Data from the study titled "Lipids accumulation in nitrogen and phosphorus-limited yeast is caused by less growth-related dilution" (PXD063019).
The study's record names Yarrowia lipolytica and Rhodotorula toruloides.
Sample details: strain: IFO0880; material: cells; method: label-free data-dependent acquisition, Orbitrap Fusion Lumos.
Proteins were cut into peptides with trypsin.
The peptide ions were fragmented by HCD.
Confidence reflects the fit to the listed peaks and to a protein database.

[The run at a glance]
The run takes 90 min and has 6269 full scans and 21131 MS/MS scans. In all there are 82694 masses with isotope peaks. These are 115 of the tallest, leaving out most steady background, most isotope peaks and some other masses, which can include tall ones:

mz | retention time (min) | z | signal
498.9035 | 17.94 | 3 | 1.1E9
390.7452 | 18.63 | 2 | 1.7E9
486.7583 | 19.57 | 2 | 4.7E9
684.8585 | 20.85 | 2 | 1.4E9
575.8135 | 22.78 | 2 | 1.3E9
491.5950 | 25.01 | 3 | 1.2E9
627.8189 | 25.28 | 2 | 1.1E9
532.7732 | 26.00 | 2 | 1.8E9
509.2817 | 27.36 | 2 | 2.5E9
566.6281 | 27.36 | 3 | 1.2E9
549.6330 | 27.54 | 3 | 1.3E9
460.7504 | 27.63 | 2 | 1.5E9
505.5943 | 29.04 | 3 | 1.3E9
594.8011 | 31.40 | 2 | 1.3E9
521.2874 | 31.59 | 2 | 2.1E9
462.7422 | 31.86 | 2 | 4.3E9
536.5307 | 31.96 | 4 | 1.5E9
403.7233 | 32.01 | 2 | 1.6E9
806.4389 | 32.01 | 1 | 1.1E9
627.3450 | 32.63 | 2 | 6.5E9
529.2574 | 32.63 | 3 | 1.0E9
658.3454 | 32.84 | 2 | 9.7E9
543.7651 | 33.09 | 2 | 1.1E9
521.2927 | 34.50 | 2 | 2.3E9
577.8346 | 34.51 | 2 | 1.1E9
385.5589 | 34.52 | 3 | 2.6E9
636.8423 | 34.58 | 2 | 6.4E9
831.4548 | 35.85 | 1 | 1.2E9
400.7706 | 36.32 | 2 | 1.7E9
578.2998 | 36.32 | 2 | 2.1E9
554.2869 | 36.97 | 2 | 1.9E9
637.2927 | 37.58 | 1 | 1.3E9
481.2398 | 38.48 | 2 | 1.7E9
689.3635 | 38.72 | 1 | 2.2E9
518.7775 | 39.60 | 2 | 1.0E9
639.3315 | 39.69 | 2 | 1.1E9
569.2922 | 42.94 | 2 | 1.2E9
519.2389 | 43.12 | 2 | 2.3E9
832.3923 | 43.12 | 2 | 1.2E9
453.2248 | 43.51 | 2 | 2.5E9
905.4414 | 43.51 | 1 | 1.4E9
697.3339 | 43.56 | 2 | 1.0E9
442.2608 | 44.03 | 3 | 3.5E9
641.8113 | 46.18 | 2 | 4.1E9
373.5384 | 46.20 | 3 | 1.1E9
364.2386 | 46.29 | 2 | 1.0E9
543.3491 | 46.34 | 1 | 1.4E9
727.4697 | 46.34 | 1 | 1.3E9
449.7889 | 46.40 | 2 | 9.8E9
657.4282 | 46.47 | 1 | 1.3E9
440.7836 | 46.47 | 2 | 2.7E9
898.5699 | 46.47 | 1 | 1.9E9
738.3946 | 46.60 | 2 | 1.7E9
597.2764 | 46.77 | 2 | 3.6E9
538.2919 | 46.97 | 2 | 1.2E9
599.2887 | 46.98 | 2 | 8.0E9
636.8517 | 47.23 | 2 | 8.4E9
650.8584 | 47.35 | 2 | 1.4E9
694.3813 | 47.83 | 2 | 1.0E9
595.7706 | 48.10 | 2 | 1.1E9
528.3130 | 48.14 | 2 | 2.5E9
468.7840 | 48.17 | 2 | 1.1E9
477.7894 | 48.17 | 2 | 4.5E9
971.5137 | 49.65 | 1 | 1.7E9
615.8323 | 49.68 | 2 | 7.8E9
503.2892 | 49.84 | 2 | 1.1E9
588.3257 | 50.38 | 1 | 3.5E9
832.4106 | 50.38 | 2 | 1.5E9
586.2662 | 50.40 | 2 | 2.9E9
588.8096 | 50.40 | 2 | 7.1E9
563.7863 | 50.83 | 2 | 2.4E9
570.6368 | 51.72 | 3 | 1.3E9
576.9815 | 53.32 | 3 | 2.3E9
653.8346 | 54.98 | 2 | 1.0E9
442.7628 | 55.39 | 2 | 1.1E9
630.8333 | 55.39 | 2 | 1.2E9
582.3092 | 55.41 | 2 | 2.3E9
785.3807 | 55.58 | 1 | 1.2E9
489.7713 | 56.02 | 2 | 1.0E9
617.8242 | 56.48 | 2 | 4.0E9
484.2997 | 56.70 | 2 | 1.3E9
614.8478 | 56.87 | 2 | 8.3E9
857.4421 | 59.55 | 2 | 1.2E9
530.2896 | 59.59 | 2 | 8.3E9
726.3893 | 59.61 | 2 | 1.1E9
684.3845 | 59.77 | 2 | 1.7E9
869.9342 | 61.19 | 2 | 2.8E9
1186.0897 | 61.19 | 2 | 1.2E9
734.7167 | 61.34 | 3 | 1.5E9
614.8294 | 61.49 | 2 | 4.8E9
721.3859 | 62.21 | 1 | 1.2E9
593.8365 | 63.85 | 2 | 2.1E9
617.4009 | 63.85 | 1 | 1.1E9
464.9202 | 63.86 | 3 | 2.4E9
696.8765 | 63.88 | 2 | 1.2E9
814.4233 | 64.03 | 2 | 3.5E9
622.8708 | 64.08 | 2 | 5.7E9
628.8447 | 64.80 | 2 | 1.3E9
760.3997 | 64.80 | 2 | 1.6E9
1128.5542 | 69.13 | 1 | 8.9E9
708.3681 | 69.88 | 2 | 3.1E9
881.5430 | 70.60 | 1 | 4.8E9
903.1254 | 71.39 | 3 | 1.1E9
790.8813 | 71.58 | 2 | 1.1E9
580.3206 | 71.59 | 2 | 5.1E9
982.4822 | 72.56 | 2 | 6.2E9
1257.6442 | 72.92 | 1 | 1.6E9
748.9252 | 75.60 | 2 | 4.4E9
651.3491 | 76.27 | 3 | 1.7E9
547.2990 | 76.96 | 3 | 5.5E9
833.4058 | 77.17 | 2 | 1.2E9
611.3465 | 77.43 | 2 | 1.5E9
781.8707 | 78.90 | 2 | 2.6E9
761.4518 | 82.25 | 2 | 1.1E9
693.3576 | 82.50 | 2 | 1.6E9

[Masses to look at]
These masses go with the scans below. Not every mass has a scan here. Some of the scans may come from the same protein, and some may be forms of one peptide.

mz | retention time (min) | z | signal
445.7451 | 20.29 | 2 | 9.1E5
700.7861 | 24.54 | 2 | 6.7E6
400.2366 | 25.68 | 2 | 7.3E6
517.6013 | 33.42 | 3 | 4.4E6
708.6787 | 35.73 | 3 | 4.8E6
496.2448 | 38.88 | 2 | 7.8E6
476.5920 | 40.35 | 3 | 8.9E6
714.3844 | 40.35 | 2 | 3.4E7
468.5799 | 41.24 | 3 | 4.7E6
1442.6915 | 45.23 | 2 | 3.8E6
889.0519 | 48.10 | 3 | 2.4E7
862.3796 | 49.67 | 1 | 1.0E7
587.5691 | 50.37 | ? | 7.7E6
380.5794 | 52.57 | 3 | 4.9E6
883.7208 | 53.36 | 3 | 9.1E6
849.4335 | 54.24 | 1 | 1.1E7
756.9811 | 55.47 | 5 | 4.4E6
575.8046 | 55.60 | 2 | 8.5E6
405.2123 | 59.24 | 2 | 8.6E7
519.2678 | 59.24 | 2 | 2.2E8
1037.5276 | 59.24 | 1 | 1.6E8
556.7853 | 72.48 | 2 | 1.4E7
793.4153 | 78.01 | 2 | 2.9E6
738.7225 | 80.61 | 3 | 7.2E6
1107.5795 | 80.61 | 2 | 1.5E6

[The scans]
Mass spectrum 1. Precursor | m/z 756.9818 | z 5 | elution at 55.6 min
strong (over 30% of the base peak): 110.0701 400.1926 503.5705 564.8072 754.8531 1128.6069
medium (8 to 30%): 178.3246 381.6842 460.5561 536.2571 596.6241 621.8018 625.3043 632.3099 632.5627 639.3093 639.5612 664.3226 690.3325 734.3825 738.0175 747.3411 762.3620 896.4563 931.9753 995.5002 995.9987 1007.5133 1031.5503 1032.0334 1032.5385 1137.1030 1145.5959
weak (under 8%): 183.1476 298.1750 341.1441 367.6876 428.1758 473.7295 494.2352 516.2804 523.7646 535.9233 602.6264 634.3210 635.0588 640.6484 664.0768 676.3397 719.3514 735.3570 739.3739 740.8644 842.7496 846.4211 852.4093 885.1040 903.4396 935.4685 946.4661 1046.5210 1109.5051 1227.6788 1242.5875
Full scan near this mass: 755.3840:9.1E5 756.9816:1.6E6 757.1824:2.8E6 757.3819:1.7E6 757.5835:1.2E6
Leading candidate: GRADPQHPSPAQHEPLSIAPQDSHVPPSISLQQMK
Reliability: 90%
Also possible: none
Protein: U three protein 7 (AAT19DRAFT_11365, A0A2S9ZWM8)
Assigned peaks: [(110.07, "imm(H)"), (298.18, "internal-PLS"), (341.14, "internal-DPQ"), (381.68, "b7 2+"), (400.19, "b4"), (428.18, "internal-PQDS"), (460.56, "b13 3+"), (473.73, "b9 2+"), (503.57, "b14 3+"), (516.28, "y9 2+"), (535.92, "b15 3+"), (536.26, "b15 3+ isotope"), (564.81, "y10 2+"), (602.63, "b17 3+"), (621.80, "b12 2+"), (625.30, "b6"), (690.33, "b13 2+"), (734.38, "y6"), (754.85, "b14 2+"), (762.36, "b7"), (885.10, "b25 3+"), (896.46, "y16 2+"), (903.44, "b17 2+"), (931.98, "y17 2+"), (995.50, "b19 2+"), (996.00, "b19 2+ isotope"), (1031.55, "y9"), (1032.03, "y19 2+"), (1032.54, "y19 2+ isotope"), (1128.61, "y10"), (1137.10, "y21 2+"), (1227.68, "y11"), (1242.59, "b12")]

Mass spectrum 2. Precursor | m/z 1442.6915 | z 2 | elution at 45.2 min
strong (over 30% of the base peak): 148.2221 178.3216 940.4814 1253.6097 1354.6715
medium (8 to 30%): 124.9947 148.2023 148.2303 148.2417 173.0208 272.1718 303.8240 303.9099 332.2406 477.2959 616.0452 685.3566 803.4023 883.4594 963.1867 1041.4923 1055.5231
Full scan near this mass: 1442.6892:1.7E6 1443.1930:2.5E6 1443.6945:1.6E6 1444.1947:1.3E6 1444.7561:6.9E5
Leading candidate: ATVTTLDTPNSTEQATPTN(+0.98)GPTPSQTPR
Reliability: 90%
Also possible: none
Protein: BY PROTMAP: gi|342319120|gb|EGU11071.1| PH domain-containing protein [Rhodotorula glutinis ATCC 204091] (FGENESH: predicted gene_3.80, A0A0K3CA95)
Assigned peaks: [(272.17, "y2"), (685.36, "y6"), (803.40, "b8"), (883.46, "y8"), (940.48, "y9"), (1041.49, "y20 2+"), (1055.52, "y10"), (1253.61, "y12"), (1354.67, "y13")]

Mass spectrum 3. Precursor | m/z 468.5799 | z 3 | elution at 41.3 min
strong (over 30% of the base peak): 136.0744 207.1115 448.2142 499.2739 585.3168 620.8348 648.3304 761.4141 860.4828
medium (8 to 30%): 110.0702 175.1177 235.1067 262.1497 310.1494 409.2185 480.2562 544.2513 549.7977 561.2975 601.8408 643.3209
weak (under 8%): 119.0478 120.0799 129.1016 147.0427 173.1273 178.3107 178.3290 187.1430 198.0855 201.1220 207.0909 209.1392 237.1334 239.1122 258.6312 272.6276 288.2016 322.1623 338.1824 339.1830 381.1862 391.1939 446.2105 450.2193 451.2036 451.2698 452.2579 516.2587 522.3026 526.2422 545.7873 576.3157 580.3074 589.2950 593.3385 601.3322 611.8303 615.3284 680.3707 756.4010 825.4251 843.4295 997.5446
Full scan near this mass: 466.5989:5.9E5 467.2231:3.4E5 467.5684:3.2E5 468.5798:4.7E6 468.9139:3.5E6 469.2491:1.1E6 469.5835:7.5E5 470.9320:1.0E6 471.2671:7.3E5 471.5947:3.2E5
Leading candidate: YAATHVISLGESR
Reliability: 99%
Also possible: none
Protein: Phosphoinositide phospholipase C (FGENESH: predicted gene_3.99, A0A0K3CAY2)
Assigned peaks: [(110.07, "imm(H)"), (136.07, "imm(Y)"), (173.13, "internal-IS-CO"), (175.12, "y1"), (201.12, "internal-IS"), (207.11, "a2"), (209.14, "internal-HV-CO"), (235.11, "b2"), (237.13, "internal-HV"), (239.11, "internal-TH"), (262.15, "y2"), (272.63, "b5 2+"), (310.15, "internal-ATH"), (322.16, "b6 2+"), (338.18, "internal-THV"), (381.19, "internal-AATH"), (391.19, "y3"), (409.22, "internal-ATHV"), (448.21, "y4"), (499.27, "y9 2+"), (516.26, "a5"), (526.24, "b5-H2O"), (544.25, "b5"), (549.80, "y10 2+"), (561.30, "y5"), (576.32, "y11-H2O 2+"), (585.32, "y11 2+"), (611.83, "y12-H2O 2+"), (615.33, "a6"), (620.83, "y12 2+"), (643.32, "b6"), (648.33, "y6"), (756.40, "b7"), (761.41, "y7"), (825.43, "b8-H2O"), (843.43, "b8"), (860.48, "y8"), (997.54, "y9")]

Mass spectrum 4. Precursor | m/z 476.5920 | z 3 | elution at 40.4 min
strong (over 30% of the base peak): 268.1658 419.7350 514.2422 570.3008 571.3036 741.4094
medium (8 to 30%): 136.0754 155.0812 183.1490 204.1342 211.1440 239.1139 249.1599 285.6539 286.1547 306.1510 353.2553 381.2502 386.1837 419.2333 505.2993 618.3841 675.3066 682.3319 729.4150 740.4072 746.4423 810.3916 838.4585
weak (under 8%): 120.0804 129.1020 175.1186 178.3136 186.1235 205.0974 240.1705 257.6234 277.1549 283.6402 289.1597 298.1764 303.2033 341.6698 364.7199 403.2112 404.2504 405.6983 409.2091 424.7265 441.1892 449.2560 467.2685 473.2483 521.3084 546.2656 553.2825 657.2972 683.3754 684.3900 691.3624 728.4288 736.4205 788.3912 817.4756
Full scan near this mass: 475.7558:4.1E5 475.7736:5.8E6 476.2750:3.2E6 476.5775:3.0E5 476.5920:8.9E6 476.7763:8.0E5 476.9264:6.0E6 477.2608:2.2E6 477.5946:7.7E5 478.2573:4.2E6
Leading candidate: THFQPAQLTTVGK
Reliability: 99%
Also possible: none
Protein: Adenylosuccinate lyase (RHTO0S_03e01728g, A0A061AKE8)
Assigned peaks: [(120.08, "imm(F)"), (129.10, "y1-H2O"), (186.12, "y2-H2O"), (204.13, "y2"), (239.11, "b2"), (257.62, "b4 2+"), (303.20, "y3"), (306.15, "b5 2+"), (341.67, "b6 2+"), (364.72, "y7-H2O 2+"), (386.18, "b3"), (404.25, "y4"), (405.70, "b7 2+"), (449.26, "y9-NH3 2+"), (505.30, "y5"), (514.24, "b4"), (618.38, "y6"), (682.33, "b6"), (728.43, "y7-H2O"), (729.42, "y7-NH3"), (746.44, "y7"), (810.39, "b7"), (817.48, "y8")]

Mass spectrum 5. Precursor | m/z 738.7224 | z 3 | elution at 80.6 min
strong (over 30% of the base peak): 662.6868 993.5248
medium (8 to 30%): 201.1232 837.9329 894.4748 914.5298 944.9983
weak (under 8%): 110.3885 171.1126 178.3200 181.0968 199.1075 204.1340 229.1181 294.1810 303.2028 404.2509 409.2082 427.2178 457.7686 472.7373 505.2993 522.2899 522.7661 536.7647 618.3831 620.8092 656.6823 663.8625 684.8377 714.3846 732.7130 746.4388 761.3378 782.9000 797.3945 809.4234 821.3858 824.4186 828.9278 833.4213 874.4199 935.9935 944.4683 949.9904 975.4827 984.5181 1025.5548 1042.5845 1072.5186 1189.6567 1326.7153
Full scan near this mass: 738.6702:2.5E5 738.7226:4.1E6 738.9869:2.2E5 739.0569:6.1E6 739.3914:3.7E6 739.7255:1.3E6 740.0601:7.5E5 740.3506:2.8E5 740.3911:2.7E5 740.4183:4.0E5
Relative to scan 4, this peptide measures about 786.39 Da heavier. Recurring here: scan 4's y2, y3, y4, y5, y6 and y7.
Leading candidate: DLPTLGW(+3.99)THFQPAQLTTVGK
Reliability: 90%
Also possible: none
Protein: Adenylosuccinate lyase (RHTO0S_03e01728g, A0A061AKE8)
Assigned peaks: [(171.11, "internal-LG"), (181.10, "internal-PT-H2O"), (199.11, "internal-PT"), (201.12, "a2"), (204.13, "y2"), (229.12, "b2"), (303.20, "y3"), (404.25, "y4"), (409.21, "b4-H2O"), (427.22, "b4"), (457.77, "y9 2+"), (505.30, "y5"), (522.29, "b5-H2O"), (618.38, "y6"), (662.69, "y18 3+"), (663.86, "y12 2+"), (714.38, "y13 2+"), (732.71, "p-H2O 3+"), (746.44, "y7"), (809.42, "y14 2+"), (828.93, "y15-H2O 2+"), (837.93, "y15 2+"), (894.47, "y16 2+"), (914.53, "y9"), (935.99, "y17-H2O 2+"), (945.00, "y17 2+"), (984.52, "y18-H2O 2+"), (993.52, "y18 2+"), (1025.55, "y10-NH3"), (1042.58, "y10"), (1189.66, "y11"), (1326.72, "y12")]

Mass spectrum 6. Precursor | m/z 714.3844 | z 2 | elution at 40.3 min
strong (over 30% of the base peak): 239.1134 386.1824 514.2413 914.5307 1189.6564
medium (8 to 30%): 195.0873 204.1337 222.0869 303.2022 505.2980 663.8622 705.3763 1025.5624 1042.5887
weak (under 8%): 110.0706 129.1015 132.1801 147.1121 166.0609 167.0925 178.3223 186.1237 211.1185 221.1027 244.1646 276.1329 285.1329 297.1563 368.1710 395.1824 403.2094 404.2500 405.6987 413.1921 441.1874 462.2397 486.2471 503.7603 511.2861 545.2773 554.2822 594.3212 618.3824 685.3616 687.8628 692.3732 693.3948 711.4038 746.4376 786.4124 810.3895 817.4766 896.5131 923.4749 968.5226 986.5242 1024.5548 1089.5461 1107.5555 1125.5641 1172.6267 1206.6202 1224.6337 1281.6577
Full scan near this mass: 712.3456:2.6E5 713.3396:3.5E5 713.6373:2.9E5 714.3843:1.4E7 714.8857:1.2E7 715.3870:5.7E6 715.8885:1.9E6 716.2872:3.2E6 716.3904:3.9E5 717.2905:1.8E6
Same neutral mass as scan 4, at another charge and at about the same time. Recurring here: that scan's b7 2+, y2, y3, y4, y5, y6, y7 and y8.
Leading candidate: THFQPAQLTTVGK
Reliability: 99%
Also possible: none
Protein: Adenylosuccinate lyase (RHTO0S_03e01728g, A0A061AKE8)
Assigned peaks: [(110.07, "imm(H)"), (129.10, "y1-H2O"), (147.11, "y1"), (186.12, "y2-H2O"), (204.13, "y2"), (211.12, "a2"), (221.10, "b2-H2O"), (239.11, "b2"), (276.13, "internal-FQ"), (285.13, "internal-HF"), (297.16, "internal-QPA"), (303.20, "y3"), (368.17, "b3-H2O"), (386.18, "b3"), (404.25, "y4"), (405.70, "b7 2+"), (413.19, "internal-HFQ"), (462.24, "b8 2+"), (486.25, "a4"), (503.76, "b9-H2O 2+"), (505.30, "y5"), (511.29, "internal-PAQLT"), (514.24, "b4"), (554.28, "b10-H2O 2+"), (618.38, "y6"), (663.86, "y12 2+"), (705.38, "p-H2O 2+"), (746.44, "y7"), (810.39, "b7"), (817.48, "y8"), (896.51, "y9-H2O"), (914.53, "y9"), (923.47, "b8"), (1025.56, "y10-NH3"), (1042.59, "y10"), (1107.56, "b10-H2O"), (1125.56, "b10"), (1172.63, "y11-NH3"), (1189.66, "y11"), (1206.62, "b11-H2O"), (1224.63, "b11"), (1281.66, "b12")]

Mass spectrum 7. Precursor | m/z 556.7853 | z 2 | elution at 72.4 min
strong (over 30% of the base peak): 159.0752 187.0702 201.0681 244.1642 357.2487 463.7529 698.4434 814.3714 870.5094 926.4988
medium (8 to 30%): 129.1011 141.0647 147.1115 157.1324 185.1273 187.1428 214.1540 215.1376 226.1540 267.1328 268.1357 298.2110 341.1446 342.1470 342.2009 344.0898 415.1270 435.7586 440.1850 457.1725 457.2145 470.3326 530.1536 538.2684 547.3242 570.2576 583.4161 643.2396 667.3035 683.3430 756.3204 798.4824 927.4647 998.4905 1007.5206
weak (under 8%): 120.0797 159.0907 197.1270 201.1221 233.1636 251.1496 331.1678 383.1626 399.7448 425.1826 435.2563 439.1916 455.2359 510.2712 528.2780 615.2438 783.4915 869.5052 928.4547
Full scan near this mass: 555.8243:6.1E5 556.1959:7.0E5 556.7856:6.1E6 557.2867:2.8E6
Leading candidate: DAC(+125.05)DIILPK
Reliability: 99%
Also possible: none
Protein: Adenylosuccinate lyase (RHTO0S_03e01728g, A0A061AKE8)
Assigned peaks: [(129.10, "y1-H2O"), (147.11, "y1"), (159.08, "a2"), (187.07, "b2"), (226.15, "y2-H2O"), (244.16, "y2"), (342.20, "internal-DII"), (344.09, "internal-C(+125.05)D"), (357.25, "y3"), (415.13, "b3"), (455.24, "y7-NH3 2+"), (457.17, "internal-C(+125.05)DI"), (463.75, "y7 2+"), (470.33, "y4"), (530.15, "b4"), (570.26, "internal-C(+125.05)DII"), (583.42, "y5"), (615.24, "a5"), (643.24, "b5"), (698.44, "y6"), (756.32, "b6"), (926.50, "y7")]
Apparently also in the isolation window: IALFGSFGDGK [z=2] - b2 185.13, b3 298.21, y7 667.30, y8 814.37, y10 998.49

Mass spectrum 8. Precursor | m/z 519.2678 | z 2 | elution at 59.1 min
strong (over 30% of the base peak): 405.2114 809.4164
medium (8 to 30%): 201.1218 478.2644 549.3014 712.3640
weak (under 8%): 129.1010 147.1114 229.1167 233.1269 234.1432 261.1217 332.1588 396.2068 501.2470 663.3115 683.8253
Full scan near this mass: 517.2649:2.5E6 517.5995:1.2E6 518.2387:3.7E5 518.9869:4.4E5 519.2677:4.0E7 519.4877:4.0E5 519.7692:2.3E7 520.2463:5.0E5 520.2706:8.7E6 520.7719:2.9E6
Leading candidate: DIPYAPFSK
Reliability: 99%
Also possible: none
Protein: Eukaryotic translation initiation factor 3 subunit D (FGENESH: predicted gene_5.16, A0A0K3CDI2)
Assigned peaks: [(129.10, "y1-H2O"), (147.11, "y1"), (201.12, "a2"), (229.12, "b2"), (233.13, "internal-PY-CO"), (234.14, "y2"), (261.12, "internal-PY"), (332.16, "internal-PYA"), (396.21, "y7-H2O 2+"), (405.21, "y7 2+"), (478.26, "y4"), (549.30, "y5"), (663.31, "internal-PYAPFS"), (712.36, "y6"), (809.42, "y7")]

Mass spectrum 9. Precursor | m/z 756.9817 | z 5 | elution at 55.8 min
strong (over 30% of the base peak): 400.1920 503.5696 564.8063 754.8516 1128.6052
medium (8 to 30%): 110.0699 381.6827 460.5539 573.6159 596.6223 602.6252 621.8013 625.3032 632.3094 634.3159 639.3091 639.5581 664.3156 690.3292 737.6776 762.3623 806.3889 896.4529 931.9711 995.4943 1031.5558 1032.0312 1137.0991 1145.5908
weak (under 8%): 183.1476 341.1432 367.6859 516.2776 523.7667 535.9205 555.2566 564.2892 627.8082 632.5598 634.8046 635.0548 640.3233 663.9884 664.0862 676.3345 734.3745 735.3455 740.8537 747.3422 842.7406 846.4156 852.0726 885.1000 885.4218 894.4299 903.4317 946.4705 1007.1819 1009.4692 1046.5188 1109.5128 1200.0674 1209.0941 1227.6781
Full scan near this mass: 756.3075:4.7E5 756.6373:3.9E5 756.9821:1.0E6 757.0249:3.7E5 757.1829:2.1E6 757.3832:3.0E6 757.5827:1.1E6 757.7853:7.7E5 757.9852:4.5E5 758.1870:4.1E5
The same precursor as scan 1 and at about the same time. Shared peaks include that scan's y9 2+, y10, y10 2+, y11, y16 2+, y17 2+, y19 2+ and y21 2+.
Leading candidate: GRADPQHPSPAQHEPLSIAPQDSHVPPSISLQQMK
Reliability: 90%
Also possible: none
Protein: U three protein 7 (AAT19DRAFT_11365, A0A2S9ZWM8)
Assigned peaks: [(110.07, "imm(H)"), (341.14, "internal-DPQ"), (381.68, "b7 2+"), (400.19, "b4"), (460.55, "b13 3+"), (503.57, "b14 3+"), (516.28, "y9 2+"), (535.92, "b15 3+"), (564.81, "y10 2+"), (573.62, "b16 3+"), (602.63, "b17 3+"), (621.80, "b12 2+"), (625.30, "b6"), (640.32, "b18 3+"), (690.33, "b13 2+"), (754.85, "b14 2+"), (762.36, "b7"), (806.39, "b23 3+"), (852.07, "b24 3+"), (885.10, "b25 3+"), (894.43, "b17-H2O 2+"), (896.45, "y16 2+"), (903.43, "b17 2+"), (931.97, "y17 2+"), (995.49, "b19 2+"), (1007.18, "y28 3+"), (1031.56, "y9"), (1032.03, "y19 2+"), (1128.61, "y10"), (1137.10, "y21 2+"), (1200.07, "b23-H2O 2+"), (1227.68, "y11")]

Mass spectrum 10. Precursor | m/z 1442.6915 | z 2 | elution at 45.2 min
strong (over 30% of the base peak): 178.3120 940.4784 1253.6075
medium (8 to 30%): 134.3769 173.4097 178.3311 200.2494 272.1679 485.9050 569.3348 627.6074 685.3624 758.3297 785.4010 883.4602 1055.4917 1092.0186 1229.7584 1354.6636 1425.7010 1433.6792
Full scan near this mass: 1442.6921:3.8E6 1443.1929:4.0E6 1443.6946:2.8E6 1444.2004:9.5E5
The same precursor as scan 2 and at about the same time. Shared peaks include scan 2's y2, y6, y8, y9, y12 and y13.
Leading candidate: ATVTTLDTPNSTEQATPTN(+0.98)GPTPSQTPR
Reliability: 90%
Also possible: none
Protein: BY PROTMAP: gi|342319120|gb|EGU11071.1| PH domain-containing protein [Rhodotorula glutinis ATCC 204091] (FGENESH: predicted gene_3.80, A0A0K3CA95)
Assigned peaks: [(272.17, "y2"), (569.33, "b6-H2O"), (685.36, "y6"), (785.40, "b8-H2O"), (883.46, "y8"), (940.48, "y9"), (1055.49, "y10"), (1092.02, "y21 2+"), (1253.61, "y12"), (1354.66, "y13"), (1425.70, "y14"), (1433.68, "p-H2O 2+")]

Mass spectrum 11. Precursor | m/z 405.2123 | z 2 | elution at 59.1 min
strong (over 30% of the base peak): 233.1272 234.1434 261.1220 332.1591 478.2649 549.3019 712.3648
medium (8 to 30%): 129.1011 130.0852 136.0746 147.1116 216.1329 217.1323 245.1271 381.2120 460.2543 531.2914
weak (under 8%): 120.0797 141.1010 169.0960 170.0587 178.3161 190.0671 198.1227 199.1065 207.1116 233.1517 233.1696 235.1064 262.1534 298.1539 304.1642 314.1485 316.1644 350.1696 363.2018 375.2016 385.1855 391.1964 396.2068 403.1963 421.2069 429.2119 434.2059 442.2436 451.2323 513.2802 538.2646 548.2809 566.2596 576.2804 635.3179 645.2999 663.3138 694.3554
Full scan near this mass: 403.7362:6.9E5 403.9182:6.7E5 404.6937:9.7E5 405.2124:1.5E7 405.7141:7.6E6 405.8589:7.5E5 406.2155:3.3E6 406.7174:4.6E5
Relative to scan 8, the neutral mass is about 228.11 Da lighter. The two peak together, so the shorter may have broken off the longer in the ion source. Recurring here: that scan's y1, y2, y4, y5 and y6.
Leading candidate: PYAPFSK
Reliability: 99%
Also possible: none
Protein: Eukaryotic translation initiation factor 3 subunit D (FGENESH: predicted gene_5.16, A0A0K3CDI2)
Assigned peaks: [(120.08, "imm(F)"), (129.10, "y1-H2O"), (130.09, "y1-NH3"), (136.07, "imm(Y)"), (141.10, "internal-AP-CO"), (147.11, "y1"), (169.10, "internal-AP"), (207.11, "internal-YA-CO"), (216.13, "y2-H2O"), (217.13, "internal-PF-CO"), (233.13, "a2"), (234.14, "y2"), (235.11, "internal-YA"), (245.13, "internal-PF"), (261.12, "b2"), (304.16, "a3"), (314.15, "b3-H2O"), (316.16, "internal-APF"), (332.16, "b3"), (363.20, "y3-H2O"), (381.21, "y3"), (396.21, "p-H2O 2+"), (403.20, "internal-APFS"), (429.21, "b4"), (460.25, "y4-H2O"), (478.26, "y4"), (531.29, "y5-H2O"), (548.28, "a5"), (549.30, "y5"), (576.28, "b5"), (635.32, "a6"), (645.30, "b6-H2O"), (663.31, "b6"), (694.36, "y6-H2O"), (712.36, "y6")]

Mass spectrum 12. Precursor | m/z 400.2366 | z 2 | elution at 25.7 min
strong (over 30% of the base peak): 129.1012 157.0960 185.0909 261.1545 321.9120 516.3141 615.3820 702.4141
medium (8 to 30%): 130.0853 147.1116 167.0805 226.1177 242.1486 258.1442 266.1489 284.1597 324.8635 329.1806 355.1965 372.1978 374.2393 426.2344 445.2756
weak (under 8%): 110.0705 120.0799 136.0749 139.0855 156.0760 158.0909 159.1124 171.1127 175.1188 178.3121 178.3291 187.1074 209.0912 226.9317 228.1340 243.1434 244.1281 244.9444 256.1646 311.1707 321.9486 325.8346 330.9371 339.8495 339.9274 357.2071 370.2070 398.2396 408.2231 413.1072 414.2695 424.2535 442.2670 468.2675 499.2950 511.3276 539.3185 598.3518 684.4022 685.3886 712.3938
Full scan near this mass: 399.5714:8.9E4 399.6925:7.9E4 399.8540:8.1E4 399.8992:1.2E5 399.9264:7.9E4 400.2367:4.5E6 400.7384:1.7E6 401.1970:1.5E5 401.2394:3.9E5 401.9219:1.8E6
Leading candidate: PSVAALNK
Reliability: 99%
Also possible: none
Protein: Monopolin complex subunit Csm1/Pcs1 C-terminal domain-containing protein (AAT19DRAFT_15743, A0A2T0A4T9)
Assigned peaks: [(129.10, "y1-H2O"), (130.09, "y1-NH3"), (147.11, "y1"), (157.10, "a2"), (159.11, "internal-SV-CO"), (167.08, "b2-H2O"), (171.11, "internal-VA"), (185.09, "b2"), (187.11, "internal-SV"), (228.13, "internal-LN"), (242.15, "internal-VAA"), (243.14, "y2-H2O"), (244.13, "y2-NH3"), (256.16, "a3"), (258.14, "internal-SVA"), (261.15, "y2"), (266.15, "b3-H2O"), (284.16, "b3"), (329.18, "internal-SVAA"), (355.20, "b4"), (370.21, "internal-AALN"), (374.24, "y3"), (398.24, "a5"), (408.22, "b5-H2O"), (426.23, "b5"), (445.28, "y4"), (516.31, "y5"), (539.32, "b6"), (598.35, "y6-NH3"), (615.38, "y6"), (684.40, "y7-H2O"), (685.39, "y7-NH3"), (702.41, "y7")]

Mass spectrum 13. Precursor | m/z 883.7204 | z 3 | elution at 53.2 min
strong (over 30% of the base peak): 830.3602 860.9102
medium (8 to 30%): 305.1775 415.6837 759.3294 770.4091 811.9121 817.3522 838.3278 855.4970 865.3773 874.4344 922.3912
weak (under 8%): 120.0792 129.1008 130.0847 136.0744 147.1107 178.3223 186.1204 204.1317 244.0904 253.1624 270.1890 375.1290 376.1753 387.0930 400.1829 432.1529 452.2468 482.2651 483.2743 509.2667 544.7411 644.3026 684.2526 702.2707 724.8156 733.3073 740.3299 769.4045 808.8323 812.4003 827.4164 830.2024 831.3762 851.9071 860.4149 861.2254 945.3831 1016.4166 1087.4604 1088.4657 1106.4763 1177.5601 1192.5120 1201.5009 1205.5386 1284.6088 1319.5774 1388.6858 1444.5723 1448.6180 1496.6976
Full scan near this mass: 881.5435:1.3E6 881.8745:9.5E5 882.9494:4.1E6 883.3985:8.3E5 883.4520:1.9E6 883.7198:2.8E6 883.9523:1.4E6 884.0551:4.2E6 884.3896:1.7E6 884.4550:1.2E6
Leading candidate: REGGPFDYPSVNENAADPPMENDK
Reliability: 99%
Also possible: none
Protein: Eukaryotic translation initiation factor 3 subunit D (FGENESH: predicted gene_5.16, A0A0K3CDI2)
Assigned peaks: [(120.08, "imm(F)"), (129.10, "y1-H2O"), (130.08, "y1-NH3"), (136.07, "imm(Y)"), (147.11, "y1"), (244.09, "internal-EGG"), (375.13, "internal-MEN"), (376.18, "y3"), (400.18, "b4"), (415.68, "y7 2+"), (544.74, "b10-H2O 2+"), (644.30, "b6"), (684.25, "internal-PPMEND"), (724.82, "b13 2+"), (733.31, "y6"), (759.33, "b7"), (808.83, "b15-NH3 2+"), (817.35, "b15 2+"), (830.36, "y7"), (922.39, "b8"), (945.38, "y8"), (1016.42, "y9"), (1087.46, "y10"), (1088.47, "b10-H2O"), (1106.48, "b10"), (1201.50, "y11"), (1205.54, "b11"), (1319.58, "b12"), (1444.57, "y13"), (1448.62, "b13")]

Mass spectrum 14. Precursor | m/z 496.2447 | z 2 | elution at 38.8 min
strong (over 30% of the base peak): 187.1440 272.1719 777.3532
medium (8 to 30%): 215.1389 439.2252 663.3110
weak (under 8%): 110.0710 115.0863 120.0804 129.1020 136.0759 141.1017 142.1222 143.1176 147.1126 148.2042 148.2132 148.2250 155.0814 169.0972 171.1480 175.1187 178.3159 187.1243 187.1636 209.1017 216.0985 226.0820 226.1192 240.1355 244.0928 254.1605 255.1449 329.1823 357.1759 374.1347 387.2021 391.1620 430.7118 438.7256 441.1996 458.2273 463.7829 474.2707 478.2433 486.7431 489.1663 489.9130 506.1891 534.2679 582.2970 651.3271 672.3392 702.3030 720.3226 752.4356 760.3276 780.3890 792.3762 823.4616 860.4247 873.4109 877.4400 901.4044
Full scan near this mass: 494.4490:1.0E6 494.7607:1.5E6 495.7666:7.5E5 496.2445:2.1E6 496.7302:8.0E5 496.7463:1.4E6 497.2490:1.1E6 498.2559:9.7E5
Leading candidate: TLNEFDPR
Reliability: 99%
Also possible: none
Protein: Eukaryotic translation initiation factor 3 subunit D (FGENESH: predicted gene_5.16, A0A0K3CDI2)
Assigned peaks: [(120.08, "imm(F)"), (175.12, "y1"), (187.14, "a2"), (215.14, "b2"), (216.10, "internal-NE-CO"), (226.08, "internal-NE-H2O"), (244.09, "internal-NE"), (254.16, "y2-H2O"), (255.14, "y2-NH3"), (272.17, "y2"), (329.18, "b3"), (357.18, "internal-LNE"), (387.20, "y3"), (391.16, "internal-NEF"), (441.20, "b4-NH3"), (458.23, "b4"), (506.19, "internal-NEFD"), (534.27, "y4"), (663.31, "y5"), (720.32, "b6"), (760.33, "y6-NH3"), (777.35, "y6"), (873.41, "y7-NH3")]

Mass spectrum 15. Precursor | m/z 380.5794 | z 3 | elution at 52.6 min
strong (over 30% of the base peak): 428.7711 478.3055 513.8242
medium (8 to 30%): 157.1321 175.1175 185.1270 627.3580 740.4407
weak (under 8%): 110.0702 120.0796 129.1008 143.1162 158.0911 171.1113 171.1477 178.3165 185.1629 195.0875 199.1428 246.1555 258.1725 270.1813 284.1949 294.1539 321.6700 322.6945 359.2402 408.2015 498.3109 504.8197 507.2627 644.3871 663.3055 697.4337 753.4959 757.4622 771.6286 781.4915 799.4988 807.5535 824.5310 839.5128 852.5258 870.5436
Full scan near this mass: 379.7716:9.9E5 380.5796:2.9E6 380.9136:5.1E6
Leading candidate: LAVVIERLAR
Reliability: 99%
Also possible: none
Protein: Adenylosuccinate lyase (RHTO0S_03e01728g, A0A061AKE8)
Assigned peaks: [(143.12, "internal-AV-CO"), (157.13, "a2"), (158.09, "y1-NH3"), (171.11, "internal-AV"), (171.15, "internal-VV-CO"), (175.12, "y1"), (185.13, "b2"), (199.14, "internal-VV"), (246.16, "y2"), (258.17, "y4 2+"), (270.18, "internal-AVV"), (284.19, "b3"), (322.69, "y5 2+"), (359.24, "y3"), (428.77, "y7 2+"), (478.31, "y8 2+"), (498.31, "y4-NH3"), (504.82, "y9-H2O 2+"), (513.82, "y9 2+"), (627.36, "y5-NH3"), (644.39, "y5"), (740.44, "y6-NH3"), (753.50, "a7"), (757.46, "y6"), (781.49, "b7"), (839.51, "y7-NH3")]

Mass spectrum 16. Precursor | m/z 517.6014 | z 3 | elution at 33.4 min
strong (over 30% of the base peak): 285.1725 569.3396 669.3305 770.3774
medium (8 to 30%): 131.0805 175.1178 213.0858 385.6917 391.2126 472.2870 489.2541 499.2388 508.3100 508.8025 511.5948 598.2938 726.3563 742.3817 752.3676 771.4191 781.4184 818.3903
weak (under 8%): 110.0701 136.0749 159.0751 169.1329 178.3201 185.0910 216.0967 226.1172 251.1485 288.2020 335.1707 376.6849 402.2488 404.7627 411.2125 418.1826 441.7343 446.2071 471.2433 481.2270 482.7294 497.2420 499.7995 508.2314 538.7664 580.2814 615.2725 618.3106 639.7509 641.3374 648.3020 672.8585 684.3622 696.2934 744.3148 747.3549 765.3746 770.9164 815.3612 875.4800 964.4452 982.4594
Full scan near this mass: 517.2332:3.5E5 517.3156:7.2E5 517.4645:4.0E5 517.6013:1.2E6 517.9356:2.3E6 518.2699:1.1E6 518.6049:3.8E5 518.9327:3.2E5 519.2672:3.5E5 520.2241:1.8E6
Leading candidate: GARPDTATPDPPSIR
Reliability: 98%
Also possible: none
Protein: Vacuolar protein 14 C-terminal Fig4p binding-domain containing protein (AAT19DRAFT_13903, A0A2T0AA41)
Assigned peaks: [(175.12, "y1"), (185.09, "internal-PS"), (213.09, "internal-PD"), (288.20, "y2"), (335.17, "b7 2+"), (376.68, "b8-H2O 2+"), (385.69, "b8 2+"), (391.21, "y7 2+"), (441.73, "y8 2+"), (472.29, "y4"), (482.73, "b10-H2O 2+"), (497.24, "b5"), (511.59, "p-H2O 3+"), (569.34, "y5"), (580.28, "b6-H2O"), (598.29, "b6"), (641.34, "a7"), (669.33, "b7"), (684.36, "y6"), (742.38, "a8"), (752.37, "b8-H2O"), (770.38, "b8"), (781.42, "y7"), (964.45, "b10-H2O"), (982.46, "b10")]

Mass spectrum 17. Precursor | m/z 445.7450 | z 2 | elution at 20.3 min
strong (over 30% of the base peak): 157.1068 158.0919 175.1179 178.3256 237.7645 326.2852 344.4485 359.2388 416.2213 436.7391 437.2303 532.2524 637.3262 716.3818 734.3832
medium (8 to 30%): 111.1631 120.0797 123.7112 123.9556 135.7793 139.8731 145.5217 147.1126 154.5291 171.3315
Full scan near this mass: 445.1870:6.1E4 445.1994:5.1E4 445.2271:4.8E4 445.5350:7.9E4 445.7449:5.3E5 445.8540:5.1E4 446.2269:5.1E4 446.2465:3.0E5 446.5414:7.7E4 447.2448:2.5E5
Leading candidate: RPYDLAR
Reliability: 60%
Also possible: none
Protein: Proteophosphoglycan ppg4 (Rt10032_c08g3412, A0A511KHI0), if the peptide is right
Assigned peaks: [(157.11, "y1-H2O"), (158.09, "y1-NH3"), (175.12, "y1"), (359.24, "y3"), (436.74, "p-H2O 2+"), (437.23, "p-NH3 2+"), (532.25, "b4"), (637.33, "y5"), (716.38, "b6"), (734.38, "y6")]

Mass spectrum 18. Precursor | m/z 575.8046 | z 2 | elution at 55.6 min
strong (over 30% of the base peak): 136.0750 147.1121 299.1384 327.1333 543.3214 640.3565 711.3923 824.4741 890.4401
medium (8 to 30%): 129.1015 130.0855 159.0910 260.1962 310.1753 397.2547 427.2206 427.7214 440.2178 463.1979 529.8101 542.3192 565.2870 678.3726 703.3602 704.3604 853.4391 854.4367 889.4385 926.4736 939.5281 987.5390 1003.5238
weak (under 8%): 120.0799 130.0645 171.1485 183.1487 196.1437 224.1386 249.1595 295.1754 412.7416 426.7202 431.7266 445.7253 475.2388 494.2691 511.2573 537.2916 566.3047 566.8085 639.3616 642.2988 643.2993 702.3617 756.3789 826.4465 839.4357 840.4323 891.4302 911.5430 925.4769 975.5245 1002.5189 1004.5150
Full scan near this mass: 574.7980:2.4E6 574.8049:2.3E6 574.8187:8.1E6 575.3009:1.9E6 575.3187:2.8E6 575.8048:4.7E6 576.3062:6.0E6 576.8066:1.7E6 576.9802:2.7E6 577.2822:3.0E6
Leading candidate: YYLAGWHIK
Reliability: 99%
Also possible: none
Protein: BY PROTMAP: gi|472581227|gb|EMS18971.1| oxysterol binding protein [Rhodosporidium toruloides NP11] gi|647399977|emb|CDR45006.1| RHTO0S10e04104g1_1 [Rhodosporidium toruloides] (FGENESH: predicted gene_6.235, A0A0K3CFV4)
Assigned peaks: [(129.10, "y1-H2O"), (130.09, "y1-NH3"), (136.08, "imm(Y)"), (147.11, "y1"), (159.09, "imm(W)"), (260.20, "y2"), (299.14, "a2"), (327.13, "b2"), (397.25, "y3"), (412.74, "y7 2+"), (440.22, "b3"), (494.27, "y8 2+"), (511.26, "b4"), (566.30, "y4-NH3"), (640.36, "y5"), (711.39, "y6"), (824.47, "y7"), (987.54, "y8")]

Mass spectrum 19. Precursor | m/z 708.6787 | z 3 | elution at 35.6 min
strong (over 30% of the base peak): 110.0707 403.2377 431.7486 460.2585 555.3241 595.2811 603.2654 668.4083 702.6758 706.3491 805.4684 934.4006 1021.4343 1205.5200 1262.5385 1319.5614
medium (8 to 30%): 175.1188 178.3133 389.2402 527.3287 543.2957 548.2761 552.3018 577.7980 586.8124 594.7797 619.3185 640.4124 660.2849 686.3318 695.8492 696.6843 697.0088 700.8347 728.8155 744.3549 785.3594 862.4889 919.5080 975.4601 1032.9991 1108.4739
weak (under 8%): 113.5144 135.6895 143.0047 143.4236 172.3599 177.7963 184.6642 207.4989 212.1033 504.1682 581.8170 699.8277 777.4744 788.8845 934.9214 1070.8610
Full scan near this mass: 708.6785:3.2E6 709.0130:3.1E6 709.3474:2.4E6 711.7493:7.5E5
Leading candidate: RVLGQ(+0.98)LHGGPSSC(+125.05)SATGTNR
Reliability: 95%
Also possible: none
Protein: Protease 1 (P15636, Achromobacter lyticus), a common contaminant
Assigned peaks: [(110.07, "imm(H)"), (175.12, "y1"), (212.10, "internal-GGP"), (403.24, "b7 2+"), (431.75, "b8 2+"), (460.26, "b9 2+"), (527.33, "a5"), (543.30, "b11-H2O 2+"), (548.28, "y5"), (552.30, "b11 2+"), (555.32, "b5"), (586.81, "b12-H2O 2+"), (603.27, "y11 2+"), (619.32, "y6"), (640.41, "a6"), (660.28, "y13 2+"), (668.41, "b6"), (700.83, "b13-H2O 2+"), (702.68, "p-H2O 3+"), (706.35, "y7"), (728.82, "y14 2+"), (744.35, "b14-H2O 2+"), (777.47, "a7"), (785.36, "y15 2+"), (788.88, "b15 2+"), (805.47, "b7"), (862.49, "b8"), (919.51, "b9"), (934.40, "y8"), (934.92, "y18 2+"), (975.46, "b19 2+"), (1021.43, "y9"), (1108.47, "y10"), (1205.52, "y11"), (1262.54, "y12"), (1319.56, "y13")]

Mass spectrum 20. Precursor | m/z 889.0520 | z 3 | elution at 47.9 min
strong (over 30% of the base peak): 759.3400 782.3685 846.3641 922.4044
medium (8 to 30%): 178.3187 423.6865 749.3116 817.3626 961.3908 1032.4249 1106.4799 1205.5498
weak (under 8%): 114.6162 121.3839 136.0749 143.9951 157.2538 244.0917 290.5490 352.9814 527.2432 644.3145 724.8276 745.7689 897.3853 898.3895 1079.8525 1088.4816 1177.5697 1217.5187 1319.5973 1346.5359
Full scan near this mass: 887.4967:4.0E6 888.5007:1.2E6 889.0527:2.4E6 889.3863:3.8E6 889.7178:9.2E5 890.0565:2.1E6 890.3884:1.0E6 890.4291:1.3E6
Against scan 13, this peptide measures about 15.99 Da heavier. The peaks in common include scan 13's b6, b7, b8, b10, b11, b12, b13 2+ and b15 2+. Shifted by that mass, divided by the ion's charge: that scan's y6 to 749.31, y7 to 846.36, y7 2+ to 423.69, y8 to 961.39, y9 to 1032.42.
Leading candidate: REGGPFDYPSVNENAADPPM(+15.99)ENDK
Reliability: 90%
Also possible: none
Protein: Eukaryotic translation initiation factor 3 subunit D (FGENESH: predicted gene_5.16, A0A0K3CDI2)
Assigned peaks: [(136.07, "imm(Y)"), (244.09, "internal-NE"), (423.69, "y7 2+"), (527.24, "internal-PSVNE"), (644.31, "b6"), (724.83, "b13 2+"), (749.31, "y6"), (759.34, "b7"), (782.37, "y7-CH4SO"), (817.36, "b15 2+"), (846.36, "y7"), (922.40, "b8"), (961.39, "y8"), (1032.42, "y9"), (1088.48, "b10-H2O"), (1106.48, "b10"), (1205.55, "b11"), (1217.52, "y11"), (1319.60, "b12"), (1346.54, "y12")]

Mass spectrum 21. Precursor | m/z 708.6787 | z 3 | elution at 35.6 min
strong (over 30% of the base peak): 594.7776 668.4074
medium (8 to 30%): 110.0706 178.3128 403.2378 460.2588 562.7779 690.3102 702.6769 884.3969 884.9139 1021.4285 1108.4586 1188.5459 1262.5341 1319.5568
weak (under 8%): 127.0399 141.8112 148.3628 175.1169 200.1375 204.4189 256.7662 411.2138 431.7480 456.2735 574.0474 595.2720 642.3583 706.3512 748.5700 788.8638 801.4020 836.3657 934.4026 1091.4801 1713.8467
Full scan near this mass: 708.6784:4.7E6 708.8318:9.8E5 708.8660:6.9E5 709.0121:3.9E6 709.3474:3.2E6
The same precursor as scan 19 and at about the same time. Shared peaks include scan 19's b9 2+, y1, y7, y8, y9, y10, y12 and y13.
Leading candidate: RVLGQ(+0.98)LHGGPSSC(+125.05)SATGTNR
Reliability: 85%
Also possible: none
Protein: Protease 1 (P15636, Achromobacter lyticus), a common contaminant
Assigned peaks: [(110.07, "imm(H)"), (175.12, "y1"), (403.24, "b7 2+"), (431.75, "b8 2+"), (460.26, "b9 2+"), (668.41, "b6"), (702.68, "p-H2O 3+"), (706.35, "y7"), (934.40, "y8"), (1021.43, "y9"), (1108.46, "y10"), (1262.53, "y12"), (1319.56, "y13")]

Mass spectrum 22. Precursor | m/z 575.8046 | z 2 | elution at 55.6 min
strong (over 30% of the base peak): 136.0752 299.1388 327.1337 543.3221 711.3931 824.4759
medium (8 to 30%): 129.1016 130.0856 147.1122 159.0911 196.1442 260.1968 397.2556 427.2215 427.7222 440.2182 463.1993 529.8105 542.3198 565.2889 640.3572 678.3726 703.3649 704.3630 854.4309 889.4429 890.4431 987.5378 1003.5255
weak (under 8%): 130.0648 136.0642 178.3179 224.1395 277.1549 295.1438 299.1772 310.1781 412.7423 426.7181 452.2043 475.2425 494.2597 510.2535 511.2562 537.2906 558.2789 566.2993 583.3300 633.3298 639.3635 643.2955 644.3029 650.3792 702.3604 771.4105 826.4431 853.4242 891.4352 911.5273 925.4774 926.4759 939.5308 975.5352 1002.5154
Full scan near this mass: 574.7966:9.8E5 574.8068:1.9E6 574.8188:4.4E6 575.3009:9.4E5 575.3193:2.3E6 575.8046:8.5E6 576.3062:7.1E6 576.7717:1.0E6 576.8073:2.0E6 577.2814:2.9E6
Same precursor as scan 18 and at about the same time. The peaks in common include that scan's y1, y2, y3, y5, y6, y7, y7 2+ and y8.
Leading candidate: YYLAGWHIK
Reliability: 99%
Also possible: none
Protein: BY PROTMAP: gi|472581227|gb|EMS18971.1| oxysterol binding protein [Rhodosporidium toruloides NP11] gi|647399977|emb|CDR45006.1| RHTO0S10e04104g1_1 [Rhodosporidium toruloides] (FGENESH: predicted gene_6.235, A0A0K3CFV4)
Assigned peaks: [(129.10, "y1-H2O"), (130.09, "y1-NH3"), (136.08, "imm(Y)"), (147.11, "y1"), (159.09, "imm(W)"), (260.20, "y2"), (277.15, "internal-YL"), (299.14, "a2"), (327.13, "b2"), (397.26, "y3"), (412.74, "y7 2+"), (440.22, "b3"), (452.20, "internal-AGWH"), (511.26, "b4"), (583.33, "y4"), (640.36, "y5"), (711.39, "y6"), (824.48, "y7"), (987.54, "y8")]

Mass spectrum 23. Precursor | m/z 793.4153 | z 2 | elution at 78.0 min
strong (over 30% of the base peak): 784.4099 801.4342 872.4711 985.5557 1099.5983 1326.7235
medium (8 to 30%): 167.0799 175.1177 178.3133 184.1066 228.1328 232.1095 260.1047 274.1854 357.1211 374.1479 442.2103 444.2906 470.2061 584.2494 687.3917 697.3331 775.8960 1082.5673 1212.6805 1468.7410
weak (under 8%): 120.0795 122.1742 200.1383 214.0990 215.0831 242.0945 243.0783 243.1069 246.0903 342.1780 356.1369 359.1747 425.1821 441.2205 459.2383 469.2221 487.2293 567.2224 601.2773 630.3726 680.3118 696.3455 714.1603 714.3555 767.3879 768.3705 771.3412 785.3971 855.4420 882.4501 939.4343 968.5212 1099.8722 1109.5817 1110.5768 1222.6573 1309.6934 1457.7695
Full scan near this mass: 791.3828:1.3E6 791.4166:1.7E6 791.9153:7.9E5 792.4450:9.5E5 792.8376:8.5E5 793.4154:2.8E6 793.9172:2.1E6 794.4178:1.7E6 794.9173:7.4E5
Leading candidate: QMNINLANGWGIVR
Reliability: 99%
Also possible: none
Protein: Eukaryotic translation initiation factor 3 subunit D (FGENESH: predicted gene_5.16, A0A0K3CDI2)
Assigned peaks: [(175.12, "y1"), (200.14, "internal-NI-CO"), (228.13, "internal-NI"), (232.11, "a2"), (242.09, "b2-H2O"), (243.08, "b2-NH3"), (243.11, "internal-ANG"), (246.09, "internal-MN"), (260.10, "b2"), (274.19, "y2"), (342.18, "internal-NIN"), (356.14, "b3-H2O"), (357.12, "b3-NH3"), (359.17, "internal-MNI"), (374.15, "b3"), (444.29, "y4"), (459.24, "a4"), (469.22, "b4-H2O"), (470.21, "b4-NH3"), (487.23, "b4"), (584.25, "b5-NH3"), (601.28, "b5"), (630.37, "y5"), (687.39, "y6"), (696.35, "b6-H2O"), (697.33, "b6-NH3"), (714.36, "b6"), (767.39, "b7-H2O"), (768.37, "b7-NH3"), (784.41, "p-H2O 2+"), (785.40, "b7"), (801.43, "y7"), (855.44, "y8-NH3"), (872.47, "y8"), (939.43, "b9-NH3"), (968.52, "y9-NH3"), (985.56, "y9"), (1082.57, "y10-NH3"), (1099.60, "y10"), (1212.68, "y11"), (1309.69, "y12-NH3"), (1326.72, "y12"), (1457.77, "y13")]

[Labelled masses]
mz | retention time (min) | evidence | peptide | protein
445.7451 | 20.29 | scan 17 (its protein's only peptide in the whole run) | RPYDLAR (uncertain) | Proteophosphoglycan ppg4 (A0A511KHI0), if the peptide is right (rests on one peptide)
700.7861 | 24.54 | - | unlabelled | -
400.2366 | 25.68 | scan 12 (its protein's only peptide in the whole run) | PSVAALNK | Monopolin complex subunit Csm1/Pcs1 C-terminal domain-containing protein (A0A2T0A4T9) (rests on one peptide)
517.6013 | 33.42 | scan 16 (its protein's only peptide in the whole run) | GARPDTATPDPPSIR | Vacuolar protein 14 C-terminal Fig4p binding-domain containing protein (A0A2T0AA41) (rests on one peptide)
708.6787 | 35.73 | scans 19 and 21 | RVLGQ(+0.98)LHGGPSSC(+125.05)SATGTNR | Protease 1 (P15636) of Achromobacter lyticus, a contaminant
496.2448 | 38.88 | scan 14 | TLNEFDPR | Eukaryotic translation initiation factor 3 subunit D (A0A0K3CDI2)
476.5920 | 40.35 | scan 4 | THFQPAQLTTVGK | Adenylosuccinate lyase (A0A061AKE8)
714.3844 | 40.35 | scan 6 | THFQPAQLTTVGK | Adenylosuccinate lyase (A0A061AKE8)
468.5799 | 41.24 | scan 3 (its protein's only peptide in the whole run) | YAATHVISLGESR | Phosphoinositide phospholipase C (A0A0K3CAY2) (rests on one peptide)
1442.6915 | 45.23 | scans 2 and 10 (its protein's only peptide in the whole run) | ATVTTLDTPNSTEQATPTN(+0.98)GPTPSQTPR | BY PROTMAP: gi|342319120|gb|EGU11071.1| PH domain-containing protein [Rhodotorula glutinis ATCC 204091] (A0A0K3CA95) (rests on one peptide)
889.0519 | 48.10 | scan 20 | REGGPFDYPSVNENAADPPM(+15.99)ENDK | Eukaryotic translation initiation factor 3 subunit D (A0A0K3CDI2)
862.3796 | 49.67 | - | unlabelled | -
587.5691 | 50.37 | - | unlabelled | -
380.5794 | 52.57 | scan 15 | LAVVIERLAR | Adenylosuccinate lyase (A0A061AKE8)
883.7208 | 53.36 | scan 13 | REGGPFDYPSVNENAADPPMENDK | Eukaryotic translation initiation factor 3 subunit D (A0A0K3CDI2)
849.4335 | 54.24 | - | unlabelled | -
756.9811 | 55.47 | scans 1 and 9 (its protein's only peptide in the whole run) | GRADPQHPSPAQHEPLSIAPQDSHVPPSISLQQMK | U three protein 7 (A0A2S9ZWM8) (rests on one peptide)
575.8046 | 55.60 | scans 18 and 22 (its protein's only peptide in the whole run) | YYLAGWHIK | BY PROTMAP: gi|472581227|gb|EMS18971.1| oxysterol binding protein [Rhodosporidium toruloides NP11] gi|647399977|emb|CDR45006.1| RHTO0S10e04104g1_1 [Rhodosporidium toruloides] (A0A0K3CFV4) (rests on one peptide)
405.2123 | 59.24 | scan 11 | PYAPFSK | Eukaryotic translation initiation factor 3 subunit D (A0A0K3CDI2)
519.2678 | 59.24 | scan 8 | DIPYAPFSK | Eukaryotic translation initiation factor 3 subunit D (A0A0K3CDI2)
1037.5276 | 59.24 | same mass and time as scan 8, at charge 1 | DIPYAPFSK | Eukaryotic translation initiation factor 3 subunit D (A0A0K3CDI2)
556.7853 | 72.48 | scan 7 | DAC(+125.05)DIILPK | Adenylosuccinate lyase (A0A061AKE8)
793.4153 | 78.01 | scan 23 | QMNINLANGWGIVR | Eukaryotic translation initiation factor 3 subunit D (A0A0K3CDI2)
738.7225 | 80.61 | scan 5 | DLPTLGW(+3.99)THFQPAQLTTVGK | Adenylosuccinate lyase (A0A061AKE8)
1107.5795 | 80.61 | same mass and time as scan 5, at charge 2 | DLPTLGW(+3.99)THFQPAQLTTVGK | Adenylosuccinate lyase (A0A061AKE8)

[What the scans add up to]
- Scans 4, 5, 6, 7 and 15: 4 peptides of Adenylosuccinate lyase (RHTO0S_03e01728g, A0A061AKE8). These scans cover residues 122-140 and 147-166 of its 482 residues.
- Scans 8, 11, 13, 14, 20 and 23: 5 peptides of Eukaryotic translation initiation factor 3 subunit D (FGENESH: predicted gene_5.16, A0A0K3CDI2). These scans cover residues 32-40, 326-349, 447-454 and 534-547 of its 605 residues.